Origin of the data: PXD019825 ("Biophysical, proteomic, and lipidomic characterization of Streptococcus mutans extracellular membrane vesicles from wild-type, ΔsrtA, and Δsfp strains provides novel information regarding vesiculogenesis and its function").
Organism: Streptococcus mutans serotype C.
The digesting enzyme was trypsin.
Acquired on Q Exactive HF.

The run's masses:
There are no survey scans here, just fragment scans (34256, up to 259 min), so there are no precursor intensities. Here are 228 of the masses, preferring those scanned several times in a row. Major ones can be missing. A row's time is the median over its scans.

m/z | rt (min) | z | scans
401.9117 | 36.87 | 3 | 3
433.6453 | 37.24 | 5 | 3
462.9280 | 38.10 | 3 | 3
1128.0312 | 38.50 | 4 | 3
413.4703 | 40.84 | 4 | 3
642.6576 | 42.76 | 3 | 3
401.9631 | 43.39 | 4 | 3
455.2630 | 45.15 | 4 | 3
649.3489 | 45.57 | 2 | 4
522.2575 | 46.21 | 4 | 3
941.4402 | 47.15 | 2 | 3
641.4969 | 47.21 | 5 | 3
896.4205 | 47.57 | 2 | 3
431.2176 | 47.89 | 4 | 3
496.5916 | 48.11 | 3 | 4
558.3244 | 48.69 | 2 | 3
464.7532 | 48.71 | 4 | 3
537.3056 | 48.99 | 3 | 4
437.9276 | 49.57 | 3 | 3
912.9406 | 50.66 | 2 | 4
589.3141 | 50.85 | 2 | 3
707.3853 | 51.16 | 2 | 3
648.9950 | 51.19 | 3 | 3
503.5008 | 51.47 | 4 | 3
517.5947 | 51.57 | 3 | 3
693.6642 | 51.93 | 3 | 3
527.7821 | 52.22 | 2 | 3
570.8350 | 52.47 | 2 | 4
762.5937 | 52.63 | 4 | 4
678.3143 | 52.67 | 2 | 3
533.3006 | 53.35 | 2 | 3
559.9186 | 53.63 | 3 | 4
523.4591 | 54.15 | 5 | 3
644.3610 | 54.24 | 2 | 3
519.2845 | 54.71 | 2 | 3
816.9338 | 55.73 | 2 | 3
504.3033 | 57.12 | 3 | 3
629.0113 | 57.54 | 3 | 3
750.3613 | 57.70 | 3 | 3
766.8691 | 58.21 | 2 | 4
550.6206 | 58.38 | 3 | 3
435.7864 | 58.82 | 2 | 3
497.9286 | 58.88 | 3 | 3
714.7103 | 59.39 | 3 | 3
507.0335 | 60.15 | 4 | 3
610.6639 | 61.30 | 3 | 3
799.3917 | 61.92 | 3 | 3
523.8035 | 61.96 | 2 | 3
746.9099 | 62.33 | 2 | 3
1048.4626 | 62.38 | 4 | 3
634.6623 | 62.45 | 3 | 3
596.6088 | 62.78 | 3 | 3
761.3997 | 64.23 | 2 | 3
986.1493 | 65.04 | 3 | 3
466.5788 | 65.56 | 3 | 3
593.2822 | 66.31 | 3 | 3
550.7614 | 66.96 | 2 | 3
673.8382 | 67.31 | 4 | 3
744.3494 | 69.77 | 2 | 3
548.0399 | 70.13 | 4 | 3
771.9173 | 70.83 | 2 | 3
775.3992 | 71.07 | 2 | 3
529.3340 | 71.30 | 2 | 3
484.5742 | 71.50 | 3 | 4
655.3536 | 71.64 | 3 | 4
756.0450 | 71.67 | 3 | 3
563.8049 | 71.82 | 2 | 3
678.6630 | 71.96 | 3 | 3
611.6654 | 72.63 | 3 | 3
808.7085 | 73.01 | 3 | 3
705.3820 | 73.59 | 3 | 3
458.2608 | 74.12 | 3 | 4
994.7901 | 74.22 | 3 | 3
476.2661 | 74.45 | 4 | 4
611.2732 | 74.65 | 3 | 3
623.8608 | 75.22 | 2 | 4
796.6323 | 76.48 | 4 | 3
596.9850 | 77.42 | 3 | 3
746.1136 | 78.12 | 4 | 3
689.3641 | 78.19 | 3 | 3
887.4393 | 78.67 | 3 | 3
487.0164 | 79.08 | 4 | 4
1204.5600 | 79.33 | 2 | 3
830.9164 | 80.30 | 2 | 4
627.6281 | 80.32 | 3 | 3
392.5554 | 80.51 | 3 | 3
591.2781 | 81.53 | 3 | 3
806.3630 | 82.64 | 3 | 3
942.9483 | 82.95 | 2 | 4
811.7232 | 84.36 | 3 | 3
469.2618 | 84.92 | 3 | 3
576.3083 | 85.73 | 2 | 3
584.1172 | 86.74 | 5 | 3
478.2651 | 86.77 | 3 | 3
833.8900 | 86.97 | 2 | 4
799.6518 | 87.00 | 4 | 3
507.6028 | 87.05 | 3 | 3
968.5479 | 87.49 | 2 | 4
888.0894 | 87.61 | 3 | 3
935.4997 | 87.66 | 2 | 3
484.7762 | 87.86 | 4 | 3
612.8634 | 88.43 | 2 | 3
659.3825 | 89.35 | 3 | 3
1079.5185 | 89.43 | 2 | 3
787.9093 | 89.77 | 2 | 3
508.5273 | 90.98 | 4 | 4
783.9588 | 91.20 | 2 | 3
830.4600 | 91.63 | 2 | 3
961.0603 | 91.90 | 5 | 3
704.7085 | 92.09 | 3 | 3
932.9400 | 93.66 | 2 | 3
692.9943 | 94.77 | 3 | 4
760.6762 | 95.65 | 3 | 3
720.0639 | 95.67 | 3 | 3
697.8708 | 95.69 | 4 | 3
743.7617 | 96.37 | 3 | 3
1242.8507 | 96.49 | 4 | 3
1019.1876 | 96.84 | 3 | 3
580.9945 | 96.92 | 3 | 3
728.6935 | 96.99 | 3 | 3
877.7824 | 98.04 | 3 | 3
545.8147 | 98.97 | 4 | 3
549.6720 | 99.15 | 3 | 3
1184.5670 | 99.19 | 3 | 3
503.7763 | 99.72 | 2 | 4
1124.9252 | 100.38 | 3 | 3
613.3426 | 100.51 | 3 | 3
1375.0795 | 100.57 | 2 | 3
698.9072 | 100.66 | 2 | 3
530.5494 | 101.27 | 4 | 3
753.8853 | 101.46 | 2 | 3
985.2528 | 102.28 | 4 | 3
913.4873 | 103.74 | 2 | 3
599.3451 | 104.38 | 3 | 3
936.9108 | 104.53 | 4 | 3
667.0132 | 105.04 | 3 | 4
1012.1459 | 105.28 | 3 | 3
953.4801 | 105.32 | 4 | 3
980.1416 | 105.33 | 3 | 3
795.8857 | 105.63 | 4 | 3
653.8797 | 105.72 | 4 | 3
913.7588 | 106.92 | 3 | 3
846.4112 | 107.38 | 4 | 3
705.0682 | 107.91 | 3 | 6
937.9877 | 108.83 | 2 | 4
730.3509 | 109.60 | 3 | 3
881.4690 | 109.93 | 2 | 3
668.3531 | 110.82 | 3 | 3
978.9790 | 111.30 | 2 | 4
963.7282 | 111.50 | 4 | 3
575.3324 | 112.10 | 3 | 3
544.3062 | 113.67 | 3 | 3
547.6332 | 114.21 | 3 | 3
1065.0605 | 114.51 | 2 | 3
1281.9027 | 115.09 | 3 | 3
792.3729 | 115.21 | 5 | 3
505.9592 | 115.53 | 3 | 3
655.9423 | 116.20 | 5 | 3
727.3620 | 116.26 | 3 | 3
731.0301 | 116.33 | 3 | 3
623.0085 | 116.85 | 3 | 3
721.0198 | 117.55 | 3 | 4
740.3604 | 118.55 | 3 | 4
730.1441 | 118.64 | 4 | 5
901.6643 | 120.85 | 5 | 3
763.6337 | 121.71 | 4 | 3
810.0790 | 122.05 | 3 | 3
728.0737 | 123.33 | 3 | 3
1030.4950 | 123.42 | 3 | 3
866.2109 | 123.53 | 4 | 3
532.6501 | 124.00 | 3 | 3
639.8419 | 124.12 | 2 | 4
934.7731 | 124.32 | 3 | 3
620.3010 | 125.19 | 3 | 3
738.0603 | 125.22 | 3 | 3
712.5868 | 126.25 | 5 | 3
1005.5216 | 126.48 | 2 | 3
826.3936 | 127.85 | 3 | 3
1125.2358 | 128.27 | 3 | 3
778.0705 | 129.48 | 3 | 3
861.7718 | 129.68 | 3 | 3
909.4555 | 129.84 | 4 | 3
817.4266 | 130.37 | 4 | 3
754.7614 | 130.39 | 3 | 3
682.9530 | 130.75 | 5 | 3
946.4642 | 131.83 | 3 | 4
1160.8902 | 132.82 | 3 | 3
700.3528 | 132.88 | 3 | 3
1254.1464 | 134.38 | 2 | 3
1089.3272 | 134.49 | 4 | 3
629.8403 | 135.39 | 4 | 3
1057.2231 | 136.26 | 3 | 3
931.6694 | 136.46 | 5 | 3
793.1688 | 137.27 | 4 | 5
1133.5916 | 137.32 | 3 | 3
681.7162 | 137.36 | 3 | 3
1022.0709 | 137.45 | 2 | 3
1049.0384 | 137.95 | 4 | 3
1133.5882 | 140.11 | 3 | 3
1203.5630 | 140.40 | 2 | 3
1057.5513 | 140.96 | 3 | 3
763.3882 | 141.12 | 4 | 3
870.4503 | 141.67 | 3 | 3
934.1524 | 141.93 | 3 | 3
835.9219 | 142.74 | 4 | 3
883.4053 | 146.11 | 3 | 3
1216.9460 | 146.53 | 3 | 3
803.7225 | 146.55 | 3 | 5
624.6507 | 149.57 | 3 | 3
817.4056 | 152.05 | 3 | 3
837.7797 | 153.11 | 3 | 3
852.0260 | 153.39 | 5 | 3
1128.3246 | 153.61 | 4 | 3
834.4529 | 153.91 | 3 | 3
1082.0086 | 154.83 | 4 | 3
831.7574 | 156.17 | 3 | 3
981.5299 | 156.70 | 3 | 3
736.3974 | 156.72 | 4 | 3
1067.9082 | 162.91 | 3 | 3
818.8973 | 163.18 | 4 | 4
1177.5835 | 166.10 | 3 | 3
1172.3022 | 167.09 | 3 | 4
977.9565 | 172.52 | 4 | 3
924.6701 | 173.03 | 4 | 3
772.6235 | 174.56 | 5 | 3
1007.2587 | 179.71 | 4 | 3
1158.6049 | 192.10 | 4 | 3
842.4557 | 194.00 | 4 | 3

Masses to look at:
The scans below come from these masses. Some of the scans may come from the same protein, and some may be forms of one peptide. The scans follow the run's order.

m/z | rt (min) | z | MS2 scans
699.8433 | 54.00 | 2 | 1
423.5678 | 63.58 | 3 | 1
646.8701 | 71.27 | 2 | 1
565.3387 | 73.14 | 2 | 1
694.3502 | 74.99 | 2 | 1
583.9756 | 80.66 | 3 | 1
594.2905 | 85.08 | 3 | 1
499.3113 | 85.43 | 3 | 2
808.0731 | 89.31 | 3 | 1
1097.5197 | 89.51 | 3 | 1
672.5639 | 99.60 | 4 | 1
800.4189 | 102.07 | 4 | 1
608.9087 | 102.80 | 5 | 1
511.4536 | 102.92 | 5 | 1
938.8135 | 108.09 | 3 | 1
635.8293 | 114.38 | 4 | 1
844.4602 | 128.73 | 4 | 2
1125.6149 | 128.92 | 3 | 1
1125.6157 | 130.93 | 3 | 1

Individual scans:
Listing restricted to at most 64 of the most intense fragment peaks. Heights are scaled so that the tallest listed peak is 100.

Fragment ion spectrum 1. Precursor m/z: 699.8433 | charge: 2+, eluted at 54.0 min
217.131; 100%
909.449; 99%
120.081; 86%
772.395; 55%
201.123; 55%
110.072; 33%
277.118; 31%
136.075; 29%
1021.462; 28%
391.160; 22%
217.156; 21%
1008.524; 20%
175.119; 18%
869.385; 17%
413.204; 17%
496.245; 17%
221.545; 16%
Best candidate: FENVHYLSFSR, probability 99%
Marked peaks: y1 (175.119) | y4 (496.245) | y6 (772.395) | y7 (909.449) | y8 (1008.524) | b2 (277.118) | b3 (391.160) | LS internal (201.123) | Imm-H (110.072) | Imm-F (120.081) | Imm-Y (136.075)

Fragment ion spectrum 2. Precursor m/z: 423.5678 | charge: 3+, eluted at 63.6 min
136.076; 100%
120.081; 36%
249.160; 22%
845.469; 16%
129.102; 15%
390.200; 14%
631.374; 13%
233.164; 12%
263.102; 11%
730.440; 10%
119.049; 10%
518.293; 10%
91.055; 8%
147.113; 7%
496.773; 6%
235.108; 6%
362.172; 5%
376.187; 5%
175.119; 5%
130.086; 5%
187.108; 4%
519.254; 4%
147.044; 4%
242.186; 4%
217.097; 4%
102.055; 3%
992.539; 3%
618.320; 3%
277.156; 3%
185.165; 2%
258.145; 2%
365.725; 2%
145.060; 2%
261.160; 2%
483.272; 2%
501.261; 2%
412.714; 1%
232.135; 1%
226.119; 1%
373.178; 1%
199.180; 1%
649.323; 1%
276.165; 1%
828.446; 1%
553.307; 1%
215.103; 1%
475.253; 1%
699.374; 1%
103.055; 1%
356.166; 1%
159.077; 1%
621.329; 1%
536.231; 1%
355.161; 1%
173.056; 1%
Best candidate: YLFDVLKNEK, probability 99%
Marked peaks: y1 (147.113) | y3 (390.200) | y4 (518.293) | y5 (631.374) | y6 (730.440) | y6(2+) (365.725) | y7 (845.469) | y8 (992.539) | y8(2+) (496.773) | y9(2+) (553.307) | b2 (277.156) | y1-18 (129.102) | y1-17 (130.086) | y2-18 (258.145) | y3-17 (373.178) | y4-17 (501.261) | y7-17 (828.446) | a2 (249.160) | DV-28 internal (187.108) | DV internal (215.103) | LF-28 internal (233.164) | FD-28 internal (235.108) | LK internal (242.186) | LF internal (261.160) | FD internal (263.102) | FDV internal (362.172) | LFD internal (376.187) | LFDV internal (475.253) | Imm-E (102.055) | Imm-F (120.081) | Imm-Y (136.076)

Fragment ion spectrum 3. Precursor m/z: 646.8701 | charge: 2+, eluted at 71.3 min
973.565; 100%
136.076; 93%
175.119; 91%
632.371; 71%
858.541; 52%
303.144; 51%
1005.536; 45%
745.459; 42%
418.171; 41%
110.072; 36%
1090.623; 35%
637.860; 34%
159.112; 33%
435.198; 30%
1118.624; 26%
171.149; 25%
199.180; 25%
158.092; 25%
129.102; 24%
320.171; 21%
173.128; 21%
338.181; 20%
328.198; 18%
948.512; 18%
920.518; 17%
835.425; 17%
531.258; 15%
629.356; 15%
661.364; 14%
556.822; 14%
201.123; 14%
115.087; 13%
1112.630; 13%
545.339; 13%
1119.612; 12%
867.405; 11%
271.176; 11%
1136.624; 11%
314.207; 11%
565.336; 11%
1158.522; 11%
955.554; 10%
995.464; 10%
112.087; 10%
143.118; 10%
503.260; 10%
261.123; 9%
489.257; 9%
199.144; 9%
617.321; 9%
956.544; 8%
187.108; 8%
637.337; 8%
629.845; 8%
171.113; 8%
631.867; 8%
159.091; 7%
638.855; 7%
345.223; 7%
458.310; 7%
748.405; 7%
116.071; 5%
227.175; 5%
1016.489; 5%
Best candidate: YRDLISSLGLR, probability 99%
Marked peaks: y1 (175.119) | y3 (345.223) | y4 (458.310) | y5 (545.339) | y6 (632.371) | y7 (745.459) | y8 (858.541) | y9 (973.565) | y10(2+) (565.336) | b2 (320.171) | b3 (435.198) | b5 (661.364) | b6 (748.405) | b7 (835.425) | b8 (948.512) | b9 (1005.536) | b10 (1118.624) | y1-17 (158.092) | y2-17 (271.176) | y3-17 (328.198) | y9-18 (955.554) | y9-17 (956.544) | y10-17 (1112.630) | y10-17(2+) (556.822) | b2-17 (303.144) | b3-17 (418.171) | b4-17 (531.258) | a8 (920.518) | a10 (1090.623) | p-18(2+) (637.860) | LG-28 internal (143.118) | LG internal (171.113) | IS-28 internal (173.128) | LI-28 internal (199.180) | IS internal (201.123) | LI internal (227.175) | LIS internal (314.207) | Imm-R-17 (112.087) | Imm-Y (136.076)

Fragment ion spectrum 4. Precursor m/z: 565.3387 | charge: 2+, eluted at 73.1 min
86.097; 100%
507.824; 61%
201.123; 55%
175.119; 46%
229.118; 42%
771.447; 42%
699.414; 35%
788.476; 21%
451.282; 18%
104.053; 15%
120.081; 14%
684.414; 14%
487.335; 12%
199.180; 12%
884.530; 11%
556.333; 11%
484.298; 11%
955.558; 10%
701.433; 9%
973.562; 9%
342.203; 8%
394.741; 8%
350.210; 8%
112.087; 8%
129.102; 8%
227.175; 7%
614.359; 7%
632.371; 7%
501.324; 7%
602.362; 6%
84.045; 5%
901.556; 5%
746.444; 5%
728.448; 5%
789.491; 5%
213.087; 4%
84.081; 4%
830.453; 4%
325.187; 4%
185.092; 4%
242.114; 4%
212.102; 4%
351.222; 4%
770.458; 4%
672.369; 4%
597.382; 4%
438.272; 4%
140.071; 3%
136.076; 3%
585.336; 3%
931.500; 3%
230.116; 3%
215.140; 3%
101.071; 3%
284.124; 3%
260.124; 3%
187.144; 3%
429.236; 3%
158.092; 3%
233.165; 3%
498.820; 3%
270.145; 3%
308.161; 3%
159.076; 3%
Best candidate: DLISSLGLRR, probability 99%
Marked peaks: y1 (175.119) | y4 (501.324) | y6 (701.433) | y6(2+) (351.222) | y7 (788.476) | y7(2+) (394.741) | y8 (901.556) | y8(2+) (451.282) | y9(2+) (507.824) | b2 (229.118) | b3 (342.203) | b4 (429.236) | b9 (955.558) | y1-17 (158.092) | y4-17 (484.298) | y5-17 (597.382) | y6-17 (684.414) | y7-18 (770.458) | y7-17 (771.447) | y8-17 (884.530) | y9-18(2+) (498.820) | a2 (201.123) | p-18(2+) (556.333) | LI-28 internal (199.180) | LI internal (227.175) | Imm-L/I (86.097) | Imm-R-17 (112.087)
Looks chimeric with: QTLLFSATMPDAIKR, charge 3, m/z 564.64; its peaks: y4 (487.335) | y5 (602.362) | y6 (699.414) | y7 (830.453) | y8 (931.500)

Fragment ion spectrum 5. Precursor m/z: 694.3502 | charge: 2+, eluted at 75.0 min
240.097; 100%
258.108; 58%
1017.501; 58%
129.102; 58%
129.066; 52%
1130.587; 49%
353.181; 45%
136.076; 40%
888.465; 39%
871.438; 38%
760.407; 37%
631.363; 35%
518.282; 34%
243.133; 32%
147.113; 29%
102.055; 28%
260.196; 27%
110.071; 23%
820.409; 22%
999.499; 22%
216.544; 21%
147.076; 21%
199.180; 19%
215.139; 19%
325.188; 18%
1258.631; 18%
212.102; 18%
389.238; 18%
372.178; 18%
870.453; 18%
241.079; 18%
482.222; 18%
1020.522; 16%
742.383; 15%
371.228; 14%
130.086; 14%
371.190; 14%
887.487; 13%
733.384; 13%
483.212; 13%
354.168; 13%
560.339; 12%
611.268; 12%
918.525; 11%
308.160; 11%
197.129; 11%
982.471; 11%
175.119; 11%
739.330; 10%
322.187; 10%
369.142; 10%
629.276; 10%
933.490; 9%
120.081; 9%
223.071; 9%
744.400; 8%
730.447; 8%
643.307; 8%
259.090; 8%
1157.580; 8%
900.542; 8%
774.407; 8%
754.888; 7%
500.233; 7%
Best candidate: EQLEQELEELK, probability 99%
Marked peaks: y1 (147.113) | y2 (260.196) | y3 (389.238) | y4 (518.282) | y5 (631.363) | y6 (760.407) | y7 (888.465) | y8 (1017.501) | y9 (1130.587) | b2 (258.108) | b3 (371.190) | b4 (500.233) | y1-18 (129.102) | y1-17 (130.086) | y3-18 (371.228) | y7-18 (870.453) | y7-17 (871.438) | y8-18 (999.499) | b2-18 (240.097) | b2-17 (241.079) | b3-18 (353.181) | b3-17 (354.168) | b4-18 (482.222) | b4-17 (483.212) | b5-17 (611.268) | b6-18 (739.330) | a1 (102.055) | LE-28 internal (215.139) | LE internal (243.133) | EE internal (259.090) | ELE internal (372.178)

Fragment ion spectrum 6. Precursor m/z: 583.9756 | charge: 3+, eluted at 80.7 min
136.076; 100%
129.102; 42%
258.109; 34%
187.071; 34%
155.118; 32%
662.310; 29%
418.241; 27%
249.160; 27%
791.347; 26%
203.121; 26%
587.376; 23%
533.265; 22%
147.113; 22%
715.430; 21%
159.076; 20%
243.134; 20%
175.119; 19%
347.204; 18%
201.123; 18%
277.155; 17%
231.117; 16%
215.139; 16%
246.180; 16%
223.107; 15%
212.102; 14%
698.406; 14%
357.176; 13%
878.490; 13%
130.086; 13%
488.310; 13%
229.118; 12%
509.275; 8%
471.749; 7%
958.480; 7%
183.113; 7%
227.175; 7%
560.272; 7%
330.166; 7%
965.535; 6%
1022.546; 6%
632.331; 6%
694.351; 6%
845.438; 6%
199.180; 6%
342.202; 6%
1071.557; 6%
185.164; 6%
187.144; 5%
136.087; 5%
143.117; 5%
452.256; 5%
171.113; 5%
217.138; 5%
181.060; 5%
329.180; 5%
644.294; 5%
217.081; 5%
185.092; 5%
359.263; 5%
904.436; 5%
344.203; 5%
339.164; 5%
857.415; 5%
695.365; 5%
Best candidate: VMIESPAGSYQVEIVK, probability 99%
Marked peaks: y1 (147.113) | y2 (246.180) | y3 (359.263) | y4 (488.310) | y5 (587.376) | y6 (715.430) | y7 (878.490) | y8 (965.535) | y9 (1022.546) | b2 (231.117) | b3 (344.203) | b5 (560.272) | y1-18 (129.102) | y1-17 (130.086) | y6-17 (698.406) | a2 (203.121) | IES internal (330.166) | VEI internal (342.202) | Imm-Y (136.076)
Looks chimeric with: GEAVITEVKGQVTDIEEDAATR, charge 4, m/z 583.55; its peaks: y1 (175.119) | b2 (187.071) | b3 (258.109) | y3 (347.204) | b4 (357.176) | y4 (418.241) | y5 (533.265) | y6 (662.310) | y7 (791.347) | y8 (904.436)

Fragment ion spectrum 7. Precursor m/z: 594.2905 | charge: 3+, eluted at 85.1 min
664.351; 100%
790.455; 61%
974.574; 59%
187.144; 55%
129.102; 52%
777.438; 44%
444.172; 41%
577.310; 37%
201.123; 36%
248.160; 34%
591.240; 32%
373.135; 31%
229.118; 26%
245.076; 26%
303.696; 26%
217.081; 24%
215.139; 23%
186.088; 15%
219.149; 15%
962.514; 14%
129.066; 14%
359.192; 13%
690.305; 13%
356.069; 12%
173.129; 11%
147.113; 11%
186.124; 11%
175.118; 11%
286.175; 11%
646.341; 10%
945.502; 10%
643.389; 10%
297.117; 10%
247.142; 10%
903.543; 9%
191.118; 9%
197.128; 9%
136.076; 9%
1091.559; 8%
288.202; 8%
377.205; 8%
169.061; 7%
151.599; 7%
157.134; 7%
Best candidate: DEQAFVEGQISSIETK, probability 99%
Marked peaks: y1 (147.113) | y2 (248.160) | y3 (377.205) | y6 (664.351) | y7 (777.438) | y9 (962.514) | y10 (1091.559) | b2 (245.076) | b3 (373.135) | b4 (444.172) | b5 (591.240) | b6 (690.305) | y1-18 (129.102) | y3-18 (359.192) | y6-18 (646.341) | a2 (217.081) | IS-28 internal (173.129) | GQ internal (186.088) | IS internal (201.123) | FV-28 internal (219.149) | VE internal (229.118) | FV internal (247.142)
Looks chimeric with: TIAIFINQLR, charge 2, m/z 594.86; its peaks: y1 (175.118) | b2 (215.139) | b3 (286.175) | y2 (288.202) | y5 (643.389) | y6 (790.455) | y7 (903.543) | y8 (974.574)

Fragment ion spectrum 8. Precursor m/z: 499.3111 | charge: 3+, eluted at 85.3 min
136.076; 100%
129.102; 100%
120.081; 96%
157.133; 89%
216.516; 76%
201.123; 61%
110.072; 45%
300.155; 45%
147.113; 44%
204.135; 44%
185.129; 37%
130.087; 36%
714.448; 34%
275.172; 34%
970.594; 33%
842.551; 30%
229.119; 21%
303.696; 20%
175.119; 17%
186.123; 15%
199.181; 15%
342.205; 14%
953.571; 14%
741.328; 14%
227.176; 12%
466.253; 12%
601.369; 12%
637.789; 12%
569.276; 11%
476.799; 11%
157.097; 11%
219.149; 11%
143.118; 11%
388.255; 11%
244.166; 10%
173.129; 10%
Best candidate: LADLIQKLNVLAGK, probability 99%
Marked peaks: y1 (147.113) | y2 (204.135) | y3 (275.172) | y4 (388.255) | y5(2+) (244.166) | y6 (601.369) | y7 (714.448) | y8 (842.551) | y9 (970.594) | b2 (185.129) | b3 (300.155) | y1-18 (129.102) | y1-17 (130.087) | y2-18 (186.123) | y9-17 (953.571) | a2 (157.133) | LI-28 internal (199.181) | DL-28 internal (201.123) | LI internal (227.176) | DL internal (229.119) | DLI internal (342.205)

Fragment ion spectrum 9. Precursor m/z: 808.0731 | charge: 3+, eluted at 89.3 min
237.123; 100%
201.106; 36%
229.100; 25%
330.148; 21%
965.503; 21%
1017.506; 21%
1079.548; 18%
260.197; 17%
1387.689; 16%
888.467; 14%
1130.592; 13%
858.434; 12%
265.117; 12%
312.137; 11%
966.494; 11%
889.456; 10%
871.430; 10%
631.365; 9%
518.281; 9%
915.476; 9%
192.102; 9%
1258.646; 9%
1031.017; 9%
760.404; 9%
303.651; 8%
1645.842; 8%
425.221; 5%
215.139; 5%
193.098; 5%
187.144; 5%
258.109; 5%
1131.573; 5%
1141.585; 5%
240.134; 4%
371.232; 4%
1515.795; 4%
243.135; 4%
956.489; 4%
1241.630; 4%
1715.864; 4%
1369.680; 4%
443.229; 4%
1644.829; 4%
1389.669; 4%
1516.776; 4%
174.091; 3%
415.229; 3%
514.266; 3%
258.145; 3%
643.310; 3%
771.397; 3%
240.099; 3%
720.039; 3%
Against scan 5, the neutral mass is about 1034.51 Da heavier. Shared peaks include scan 5's y2, y4, y5, y6, y7, y8 and y9.
Best candidate: TYPMTLAEKEQLEQELEELK, probability 99%
Marked peaks: y2 (260.197) | y4 (518.281) | y5 (631.365) | y6 (760.404) | y7 (888.467) | y8 (1017.506) | y9 (1130.592) | y10 (1258.646) | y11 (1387.689) | y12 (1515.795) | y13 (1644.829) | y14 (1715.864) | y14(2+) (858.434) | y16(2+) (965.503) | y17(2+) (1031.017) | y18(2+) (1079.548) | y18(3+) (720.039) | b2 (265.117) | y3-18 (371.232) | y7-17 (871.430) | y10-17 (1241.630) | y11-18 (1369.680) | y16-18(2+) (956.489) | a2 (237.123) | TL-28 internal (187.144) | PM-28 internal (201.106) | TL internal (215.139) | PM internal (229.100) | EQ-18 internal (240.099) | EK-18 internal (240.134) | LE internal (243.135) | EQ internal (258.109) | EK internal (258.145) | PMT-18 internal (312.137) | PMT internal (330.148) | PMTL internal (443.229) | PMTLA internal (514.266) | PMTLAE internal (643.310)

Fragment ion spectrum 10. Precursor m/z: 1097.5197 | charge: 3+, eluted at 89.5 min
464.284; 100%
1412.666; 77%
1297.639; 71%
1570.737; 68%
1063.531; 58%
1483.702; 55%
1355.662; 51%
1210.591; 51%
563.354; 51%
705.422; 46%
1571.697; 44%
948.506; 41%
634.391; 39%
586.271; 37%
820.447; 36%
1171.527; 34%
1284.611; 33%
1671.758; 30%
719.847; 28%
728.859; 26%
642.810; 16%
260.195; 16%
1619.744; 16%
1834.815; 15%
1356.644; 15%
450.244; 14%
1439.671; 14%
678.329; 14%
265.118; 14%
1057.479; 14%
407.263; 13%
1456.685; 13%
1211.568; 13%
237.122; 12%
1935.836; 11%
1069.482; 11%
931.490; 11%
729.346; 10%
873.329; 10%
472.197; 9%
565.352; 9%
Best candidate: KSPHSLYDENLATYTSADSFDQDAAVGFIK, probability 99%
Marked peaks: y2 (260.195) | y3 (407.263) | y4 (464.284) | y5 (563.354) | y6 (634.391) | y7 (705.422) | y8 (820.447) | y9 (948.506) | y10 (1063.531) | y11 (1210.591) | y12 (1297.639) | y13 (1412.666) | y14 (1483.702) | y15 (1570.737) | y16 (1671.758) | y17 (1834.815) | b4 (450.244) | b9 (1057.479) | b10 (1171.527) | b10(2+) (586.271) | b11 (1284.611) | b11(2+) (642.810) | b12 (1355.662) | b12(2+) (678.329) | b13 (1456.685) | b13(2+) (728.859) | b14 (1619.744) | y9-17 (931.490) | b13-17 (1439.671) | b13-18(2+) (719.847) | TY-28 internal (237.122) | TY internal (265.118) | DENL internal (472.197)

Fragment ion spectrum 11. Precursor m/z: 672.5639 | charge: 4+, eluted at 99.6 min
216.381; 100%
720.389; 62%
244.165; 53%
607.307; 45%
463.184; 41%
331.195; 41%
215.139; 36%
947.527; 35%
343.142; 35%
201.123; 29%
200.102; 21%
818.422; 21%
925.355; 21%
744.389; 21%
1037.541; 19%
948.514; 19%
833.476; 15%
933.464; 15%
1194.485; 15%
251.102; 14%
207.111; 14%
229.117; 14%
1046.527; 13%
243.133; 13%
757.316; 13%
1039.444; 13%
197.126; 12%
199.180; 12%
Best candidate: HFNHEMEISSWGGPMNILEFSPK, probability 90%
Marked peaks: y2 (244.165) | y3 (331.195) | y5 (607.307) | y6 (720.389) | y7 (833.476) | y8 (947.527) | b7 (925.355) | b7(2+) (463.184) | b10-18 (1194.485) | IS internal (201.123) | EI-28 internal (215.139) | EI internal (243.133) | PMN internal (343.142)

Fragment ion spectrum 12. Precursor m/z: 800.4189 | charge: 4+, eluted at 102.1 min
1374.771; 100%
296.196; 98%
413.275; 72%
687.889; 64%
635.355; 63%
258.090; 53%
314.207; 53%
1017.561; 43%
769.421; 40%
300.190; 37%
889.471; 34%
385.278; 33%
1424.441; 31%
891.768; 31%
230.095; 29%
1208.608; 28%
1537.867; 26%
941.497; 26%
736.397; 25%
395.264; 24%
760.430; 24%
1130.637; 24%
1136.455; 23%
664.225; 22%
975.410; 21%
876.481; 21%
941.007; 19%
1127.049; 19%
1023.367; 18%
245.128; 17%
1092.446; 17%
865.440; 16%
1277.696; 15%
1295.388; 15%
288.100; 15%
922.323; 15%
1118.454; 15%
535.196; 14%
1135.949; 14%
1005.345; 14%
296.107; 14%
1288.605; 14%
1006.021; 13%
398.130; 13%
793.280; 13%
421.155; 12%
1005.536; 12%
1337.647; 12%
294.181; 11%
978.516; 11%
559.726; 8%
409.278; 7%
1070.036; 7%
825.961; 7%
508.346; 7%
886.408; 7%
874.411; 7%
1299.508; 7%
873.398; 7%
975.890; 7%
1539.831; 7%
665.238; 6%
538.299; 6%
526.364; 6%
Best candidate: LSIVIPC[+57.0215]YNEEETIYPFLKETQKVER, probability 99%
Marked peaks: y6 (760.430) | y7 (889.471) | y8 (1017.561) | y9 (1130.637) | y10 (1277.696) | y11 (1374.771) | y11(2+) (687.889) | y12 (1537.867) | y12(2+) (769.421) | y13(2+) (825.961) | y14(2+) (876.481) | y15(2+) (941.007) | y16(2+) (1005.536) | y17(2+) (1070.036) | y19(2+) (1208.608) | y20(2+) (1288.605) | y21(3+) (891.768) | b3 (314.207) | b4 (413.275) | b5 (526.364) | b3-18 (296.196) | b4-18 (395.264) | b5-18 (508.346) | a4 (385.278) | PC[+57.0215]-28 internal (230.095) | PF internal (245.128) | PC[+57.0215] internal (258.090) | SIV internal (300.190) | PC[+57.0215]Y internal (421.155) | PC[+57.0215]YN internal (535.196) | PC[+57.0215]YNEE internal (793.280)

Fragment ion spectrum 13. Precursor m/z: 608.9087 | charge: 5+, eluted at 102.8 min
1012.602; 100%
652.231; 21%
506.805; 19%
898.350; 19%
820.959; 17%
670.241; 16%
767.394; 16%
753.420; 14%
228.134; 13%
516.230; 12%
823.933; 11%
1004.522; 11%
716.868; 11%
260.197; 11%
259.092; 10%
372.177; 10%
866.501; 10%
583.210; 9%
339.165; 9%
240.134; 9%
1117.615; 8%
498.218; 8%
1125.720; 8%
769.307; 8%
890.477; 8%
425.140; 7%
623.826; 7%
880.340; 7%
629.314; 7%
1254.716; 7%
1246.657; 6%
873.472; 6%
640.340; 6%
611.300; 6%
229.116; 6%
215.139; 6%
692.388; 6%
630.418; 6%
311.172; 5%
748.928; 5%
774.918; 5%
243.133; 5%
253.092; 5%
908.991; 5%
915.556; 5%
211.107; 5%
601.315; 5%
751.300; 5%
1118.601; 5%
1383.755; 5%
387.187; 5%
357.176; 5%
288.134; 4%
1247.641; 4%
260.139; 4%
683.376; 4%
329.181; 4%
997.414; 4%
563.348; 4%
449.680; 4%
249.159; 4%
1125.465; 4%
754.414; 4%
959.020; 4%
Best candidate: HDGDTGSVEVQVAVLTWEINHLNEHIK, probability 99%
Marked peaks: y2 (260.197) | y5 (640.340) | y6 (753.420) | y7 (890.477) | y8 (1004.522) | y9 (1117.615) | y10 (1246.657) | y10(2+) (623.826) | y11(2+) (716.868) | y12(2+) (767.394) | y13(2+) (823.933) | y14(2+) (873.472) | y15(2+) (908.991) | b2 (253.092) | b4 (425.140) | b6 (583.210) | b7 (670.241) | b8 (769.307) | b9 (898.350) | b9(2+) (449.680) | b10 (997.414) | b11 (1125.465) | b7-18 (652.231) | b8-18 (751.300) | b9-18 (880.340) | EVQ-18 internal (339.165) | EVQ internal (357.176)

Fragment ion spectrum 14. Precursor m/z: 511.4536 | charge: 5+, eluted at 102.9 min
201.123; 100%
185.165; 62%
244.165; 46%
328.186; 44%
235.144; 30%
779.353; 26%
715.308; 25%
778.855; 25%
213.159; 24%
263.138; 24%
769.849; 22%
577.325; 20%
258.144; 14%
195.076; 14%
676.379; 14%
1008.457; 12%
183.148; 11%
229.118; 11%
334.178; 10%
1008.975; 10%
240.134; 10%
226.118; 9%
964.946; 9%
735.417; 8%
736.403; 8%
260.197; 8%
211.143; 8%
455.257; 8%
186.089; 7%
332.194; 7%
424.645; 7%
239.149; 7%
Best candidate: unknown

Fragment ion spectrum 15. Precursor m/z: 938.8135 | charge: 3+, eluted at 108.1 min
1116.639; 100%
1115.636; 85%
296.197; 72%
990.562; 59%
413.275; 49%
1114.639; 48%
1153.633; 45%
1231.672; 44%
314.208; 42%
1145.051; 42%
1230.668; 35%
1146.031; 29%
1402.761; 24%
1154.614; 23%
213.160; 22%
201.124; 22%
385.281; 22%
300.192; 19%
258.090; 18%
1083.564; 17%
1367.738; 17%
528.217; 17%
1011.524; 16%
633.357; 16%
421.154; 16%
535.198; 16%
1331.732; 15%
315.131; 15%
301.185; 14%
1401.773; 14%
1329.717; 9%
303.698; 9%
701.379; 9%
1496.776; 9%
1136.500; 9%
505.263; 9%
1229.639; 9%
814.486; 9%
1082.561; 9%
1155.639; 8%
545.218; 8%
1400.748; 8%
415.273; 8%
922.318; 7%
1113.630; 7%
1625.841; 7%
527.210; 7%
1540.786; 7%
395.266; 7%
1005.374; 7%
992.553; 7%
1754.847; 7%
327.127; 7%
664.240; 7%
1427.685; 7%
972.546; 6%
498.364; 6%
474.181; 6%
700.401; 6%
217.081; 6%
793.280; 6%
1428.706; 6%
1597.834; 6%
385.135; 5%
Relative to scan 12, the neutral mass is about 384.23 Da lighter. Recurring here: that scan's b3 and b4. Moved by the same mass: scan 12's y11 to 990.562 (y8 here), y12 to 1153.633 (y9 here).
Best candidate: LSIVIPC[+57.0215]YNEEETIYPFLKETQK, probability 99%
Marked peaks: y4 (505.263) | y5 (633.357) | y8 (990.562) | y9 (1153.633) | y13 (1625.841) | y18(2+) (1145.051) | b2 (201.124) | b3 (314.208) | b4 (413.275) | y8-18 (972.546) | b3-18 (296.197) | b4-18 (395.266) | a4 (385.281) | SIV internal (300.192) | PC[+57.0215]Y internal (421.154) | PC[+57.0215]YN internal (535.198) | PC[+57.0215]YNE internal (664.240) | PC[+57.0215]YNEE internal (793.280)

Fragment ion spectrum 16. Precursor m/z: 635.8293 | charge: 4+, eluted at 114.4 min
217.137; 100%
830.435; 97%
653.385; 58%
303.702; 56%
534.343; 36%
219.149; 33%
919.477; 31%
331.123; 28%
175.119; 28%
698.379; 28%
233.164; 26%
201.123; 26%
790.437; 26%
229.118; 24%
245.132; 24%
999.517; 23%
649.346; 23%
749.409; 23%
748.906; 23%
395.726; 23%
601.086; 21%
Best candidate: TNDLVFLQFDKEGIEHFAFLR with an M+1 precursor, probability 80% or TNDLVFLQ[+0.9840]FDKEGIEHFAFLR, probability 5%
Marked peaks for the leading candidate: y1 (175.119) | y5 (653.385) | y6 (790.437) | y6(2+) (395.726) | y7 (919.477) | b3 (331.123)

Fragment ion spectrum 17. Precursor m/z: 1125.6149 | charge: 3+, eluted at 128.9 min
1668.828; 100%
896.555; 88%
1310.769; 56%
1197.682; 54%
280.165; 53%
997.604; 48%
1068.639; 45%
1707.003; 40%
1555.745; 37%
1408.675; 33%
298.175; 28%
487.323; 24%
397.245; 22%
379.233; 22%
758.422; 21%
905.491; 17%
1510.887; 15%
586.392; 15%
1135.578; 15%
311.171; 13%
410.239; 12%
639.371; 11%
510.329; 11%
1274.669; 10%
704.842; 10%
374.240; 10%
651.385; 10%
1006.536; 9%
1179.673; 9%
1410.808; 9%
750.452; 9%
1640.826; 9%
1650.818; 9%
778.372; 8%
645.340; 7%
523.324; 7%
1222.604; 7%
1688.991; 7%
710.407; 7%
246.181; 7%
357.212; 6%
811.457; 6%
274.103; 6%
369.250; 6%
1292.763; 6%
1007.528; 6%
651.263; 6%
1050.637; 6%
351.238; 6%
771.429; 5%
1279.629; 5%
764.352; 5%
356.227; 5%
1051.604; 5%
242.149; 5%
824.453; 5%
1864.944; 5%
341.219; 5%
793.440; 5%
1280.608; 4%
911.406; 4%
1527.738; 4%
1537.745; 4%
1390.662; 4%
Best candidate: KVGMTQIFTESGEFIPVTVIEATPNVVLQVK, probability 99%
Marked peaks: y2 (246.181) | y3 (374.240) | y4 (487.323) | y5 (586.392) | y8 (896.555) | y9 (997.604) | y10 (1068.639) | y11 (1197.682) | y12 (1310.769) | y14 (1510.887) | y16 (1707.003) | b6 (645.340) | b7 (758.422) | b8 (905.491) | b9 (1006.536) | b10 (1135.578) | b11 (1222.604) | b12 (1279.629) | b13 (1408.675) | b13(2+) (704.842) | b14 (1555.745) | b14(2+) (778.372) | b15 (1668.828) | b17 (1864.944) | y3-18 (356.227) | y3-17 (357.212) | y10-18 (1050.637) | y10-17 (1051.604) | y11-18 (1179.673) | y12-18 (1292.763) | y16-18 (1688.991) | b13-18 (1390.662) | b14-18 (1537.745) | b15-18 (1650.818) | a15 (1640.826) | QI internal (242.149) | ESG internal (274.103) | PVT-18 internal (280.165) | PVT internal (298.175) | PNV internal (311.171) | VLQ internal (341.219) | PVTV internal (397.245) | PNVV internal (410.239) | PVTVI internal (510.329) | PNVVL internal (523.324) | PVTVIE internal (639.371) | PNVVLQ internal (651.385)

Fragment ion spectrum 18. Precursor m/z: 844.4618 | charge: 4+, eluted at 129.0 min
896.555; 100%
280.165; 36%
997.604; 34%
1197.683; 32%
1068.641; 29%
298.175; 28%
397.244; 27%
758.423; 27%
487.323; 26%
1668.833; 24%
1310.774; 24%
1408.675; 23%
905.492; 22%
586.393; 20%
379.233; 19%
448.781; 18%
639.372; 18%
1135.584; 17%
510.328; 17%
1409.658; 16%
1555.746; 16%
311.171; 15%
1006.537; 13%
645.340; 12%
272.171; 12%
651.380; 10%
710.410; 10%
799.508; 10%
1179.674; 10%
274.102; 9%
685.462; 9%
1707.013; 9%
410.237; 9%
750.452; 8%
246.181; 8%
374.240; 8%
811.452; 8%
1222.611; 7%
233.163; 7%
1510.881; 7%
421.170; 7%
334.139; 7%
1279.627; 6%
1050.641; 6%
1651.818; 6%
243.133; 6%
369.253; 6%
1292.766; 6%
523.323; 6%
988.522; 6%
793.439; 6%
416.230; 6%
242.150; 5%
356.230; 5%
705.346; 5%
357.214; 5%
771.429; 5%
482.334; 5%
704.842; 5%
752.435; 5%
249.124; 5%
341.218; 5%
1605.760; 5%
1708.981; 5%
Same neutral mass as scan 17, in a different charge state and at about the same time. The peaks in common include that scan's y5, y8, y9, y10, y11, y12, y14 and y16.
Best candidate: KVGMTQIFTESGEFIPVTVIEATPNVVLQVK, probability 99%
Marked peaks: y2 (246.181) | y3 (374.240) | y4 (487.323) | y5 (586.393) | y6 (685.462) | y7 (799.508) | y8 (896.555) | y8(2+) (448.781) | y9 (997.604) | y10 (1068.641) | y11 (1197.683) | y12 (1310.774) | y14 (1510.881) | y16 (1707.013) | b4 (416.230) | b6 (645.340) | b7 (758.423) | b8 (905.492) | b9 (1006.537) | b10 (1135.584) | b11 (1222.611) | b12 (1279.627) | b13 (1408.675) | b13(2+) (704.842) | b14 (1555.746) | b15 (1668.833) | y3-18 (356.230) | y3-17 (357.214) | y10-18 (1050.641) | y11-18 (1179.674) | y12-18 (1292.766) | b9-18 (988.522) | b15-17 (1651.818) | QI internal (242.150) | IE internal (243.133) | FT internal (249.124) | ESG internal (274.102) | PVT-18 internal (280.165) | PVT internal (298.175) | PNV internal (311.171) | GEF internal (334.139) | VLQ internal (341.218) | PVTV internal (397.244) | PNVV internal (410.237) | SGEF internal (421.170) | PVTVI internal (510.328) | PNVVL internal (523.323) | PVTVIE internal (639.372) | PNVVLQ internal (651.380) | b13(2+) 13C (705.346)

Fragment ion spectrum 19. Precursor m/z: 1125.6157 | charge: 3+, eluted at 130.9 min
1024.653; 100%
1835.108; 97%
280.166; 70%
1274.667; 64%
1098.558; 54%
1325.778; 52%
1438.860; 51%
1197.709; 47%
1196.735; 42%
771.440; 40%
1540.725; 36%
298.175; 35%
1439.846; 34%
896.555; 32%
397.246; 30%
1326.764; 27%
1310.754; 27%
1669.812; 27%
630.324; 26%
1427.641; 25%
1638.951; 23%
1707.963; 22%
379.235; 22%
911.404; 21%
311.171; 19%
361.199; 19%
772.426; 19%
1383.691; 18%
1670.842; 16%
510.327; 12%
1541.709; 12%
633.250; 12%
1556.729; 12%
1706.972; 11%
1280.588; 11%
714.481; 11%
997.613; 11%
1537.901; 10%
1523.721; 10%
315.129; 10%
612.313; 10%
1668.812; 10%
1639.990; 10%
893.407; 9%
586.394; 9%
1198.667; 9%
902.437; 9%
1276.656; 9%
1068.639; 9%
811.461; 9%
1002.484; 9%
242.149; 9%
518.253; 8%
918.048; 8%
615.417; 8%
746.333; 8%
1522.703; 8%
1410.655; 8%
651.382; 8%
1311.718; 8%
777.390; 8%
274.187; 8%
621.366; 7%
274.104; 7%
Best candidate: unassigned

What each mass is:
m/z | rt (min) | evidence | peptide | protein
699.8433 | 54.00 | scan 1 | FENVHYLSFSR | Glycosyltransferase family 2 protein (I6L8M3)
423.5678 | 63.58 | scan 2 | YLFDVLKNEK | Cof-type HAD-IIB family hydrolase (A0AAX1K0D3)
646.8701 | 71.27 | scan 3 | YRDLISSLGLR | rpsO
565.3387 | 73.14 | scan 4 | DLISSLGLRR | rpsO
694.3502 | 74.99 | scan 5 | EQLEQELEELK | greA
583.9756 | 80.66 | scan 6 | VMIESPAGSYQVEIVK | greA
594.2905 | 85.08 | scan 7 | DEQAFVEGQISSIETK | greA
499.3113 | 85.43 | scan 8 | LADLIQKLNVLAGK | argG
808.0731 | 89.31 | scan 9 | TYPMTLAEKEQLEQELEELK | greA
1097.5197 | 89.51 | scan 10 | KSPHSLYDENLATYTSADSFDQDAAVGFIK | argG
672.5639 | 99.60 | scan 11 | HFNHEMEISSWGGPMNILEFSPK | Cof-type HAD-IIB family hydrolase (A0AAX1K0D3)
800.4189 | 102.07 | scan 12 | LSIVIPC[+57.0215]YNEEETIYPFLKETQKVER | Glycosyltransferase family 2 protein (I6L8M3)
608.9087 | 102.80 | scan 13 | HDGDTGSVEVQVAVLTWEINHLNEHIK | rpsO
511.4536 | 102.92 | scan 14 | unassigned | -
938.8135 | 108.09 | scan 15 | LSIVIPC[+57.0215]YNEEETIYPFLKETQK | Glycosyltransferase family 2 protein (I6L8M3)
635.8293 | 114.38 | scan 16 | TNDLVFLQFDKEGIEHFAFLR with an M+1 precursor (uncertain) | Nucleoid-associated protein (A0AAX1K402)
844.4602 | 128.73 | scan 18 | KVGMTQIFTESGEFIPVTVIEATPNVVLQVK | rplC
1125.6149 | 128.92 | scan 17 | KVGMTQIFTESGEFIPVTVIEATPNVVLQVK | rplC
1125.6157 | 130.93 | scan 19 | unassigned | -

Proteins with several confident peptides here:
- Scans 1, 12 and 15: 3 peptides of Glycosyltransferase family 2 protein (IGS65_003960, I6L8M3). These scans cover residues 4-29 and 61-71 of its 308 residues.
- Scans 2 and 11: 2 peptides of Cof-type HAD-IIB family hydrolase (IGS65_005840, A0AAX1K0D3). These scans cover residues 90-99 and 171-193 of its 270 residues.
- Scans 3, 4 and 13: 3 peptides of Small ribosomal subunit protein uS15 (rpsO, Q8DWB3). These scans cover residues 18-44 and 78-89 of its 89 residues.
- Scans 5, 6, 7 and 9: 4 peptides of Transcription elongation factor GreA (greA, Q8DSP7). These scans cover residues 5-24, 55-70 and 140-155 of its 160 residues.
- Scans 8 and 10: 2 peptides of Argininosuccinate synthase (argG, Q8CWZ0). These scans cover residues 235-248 and 352-381 of its 396 residues.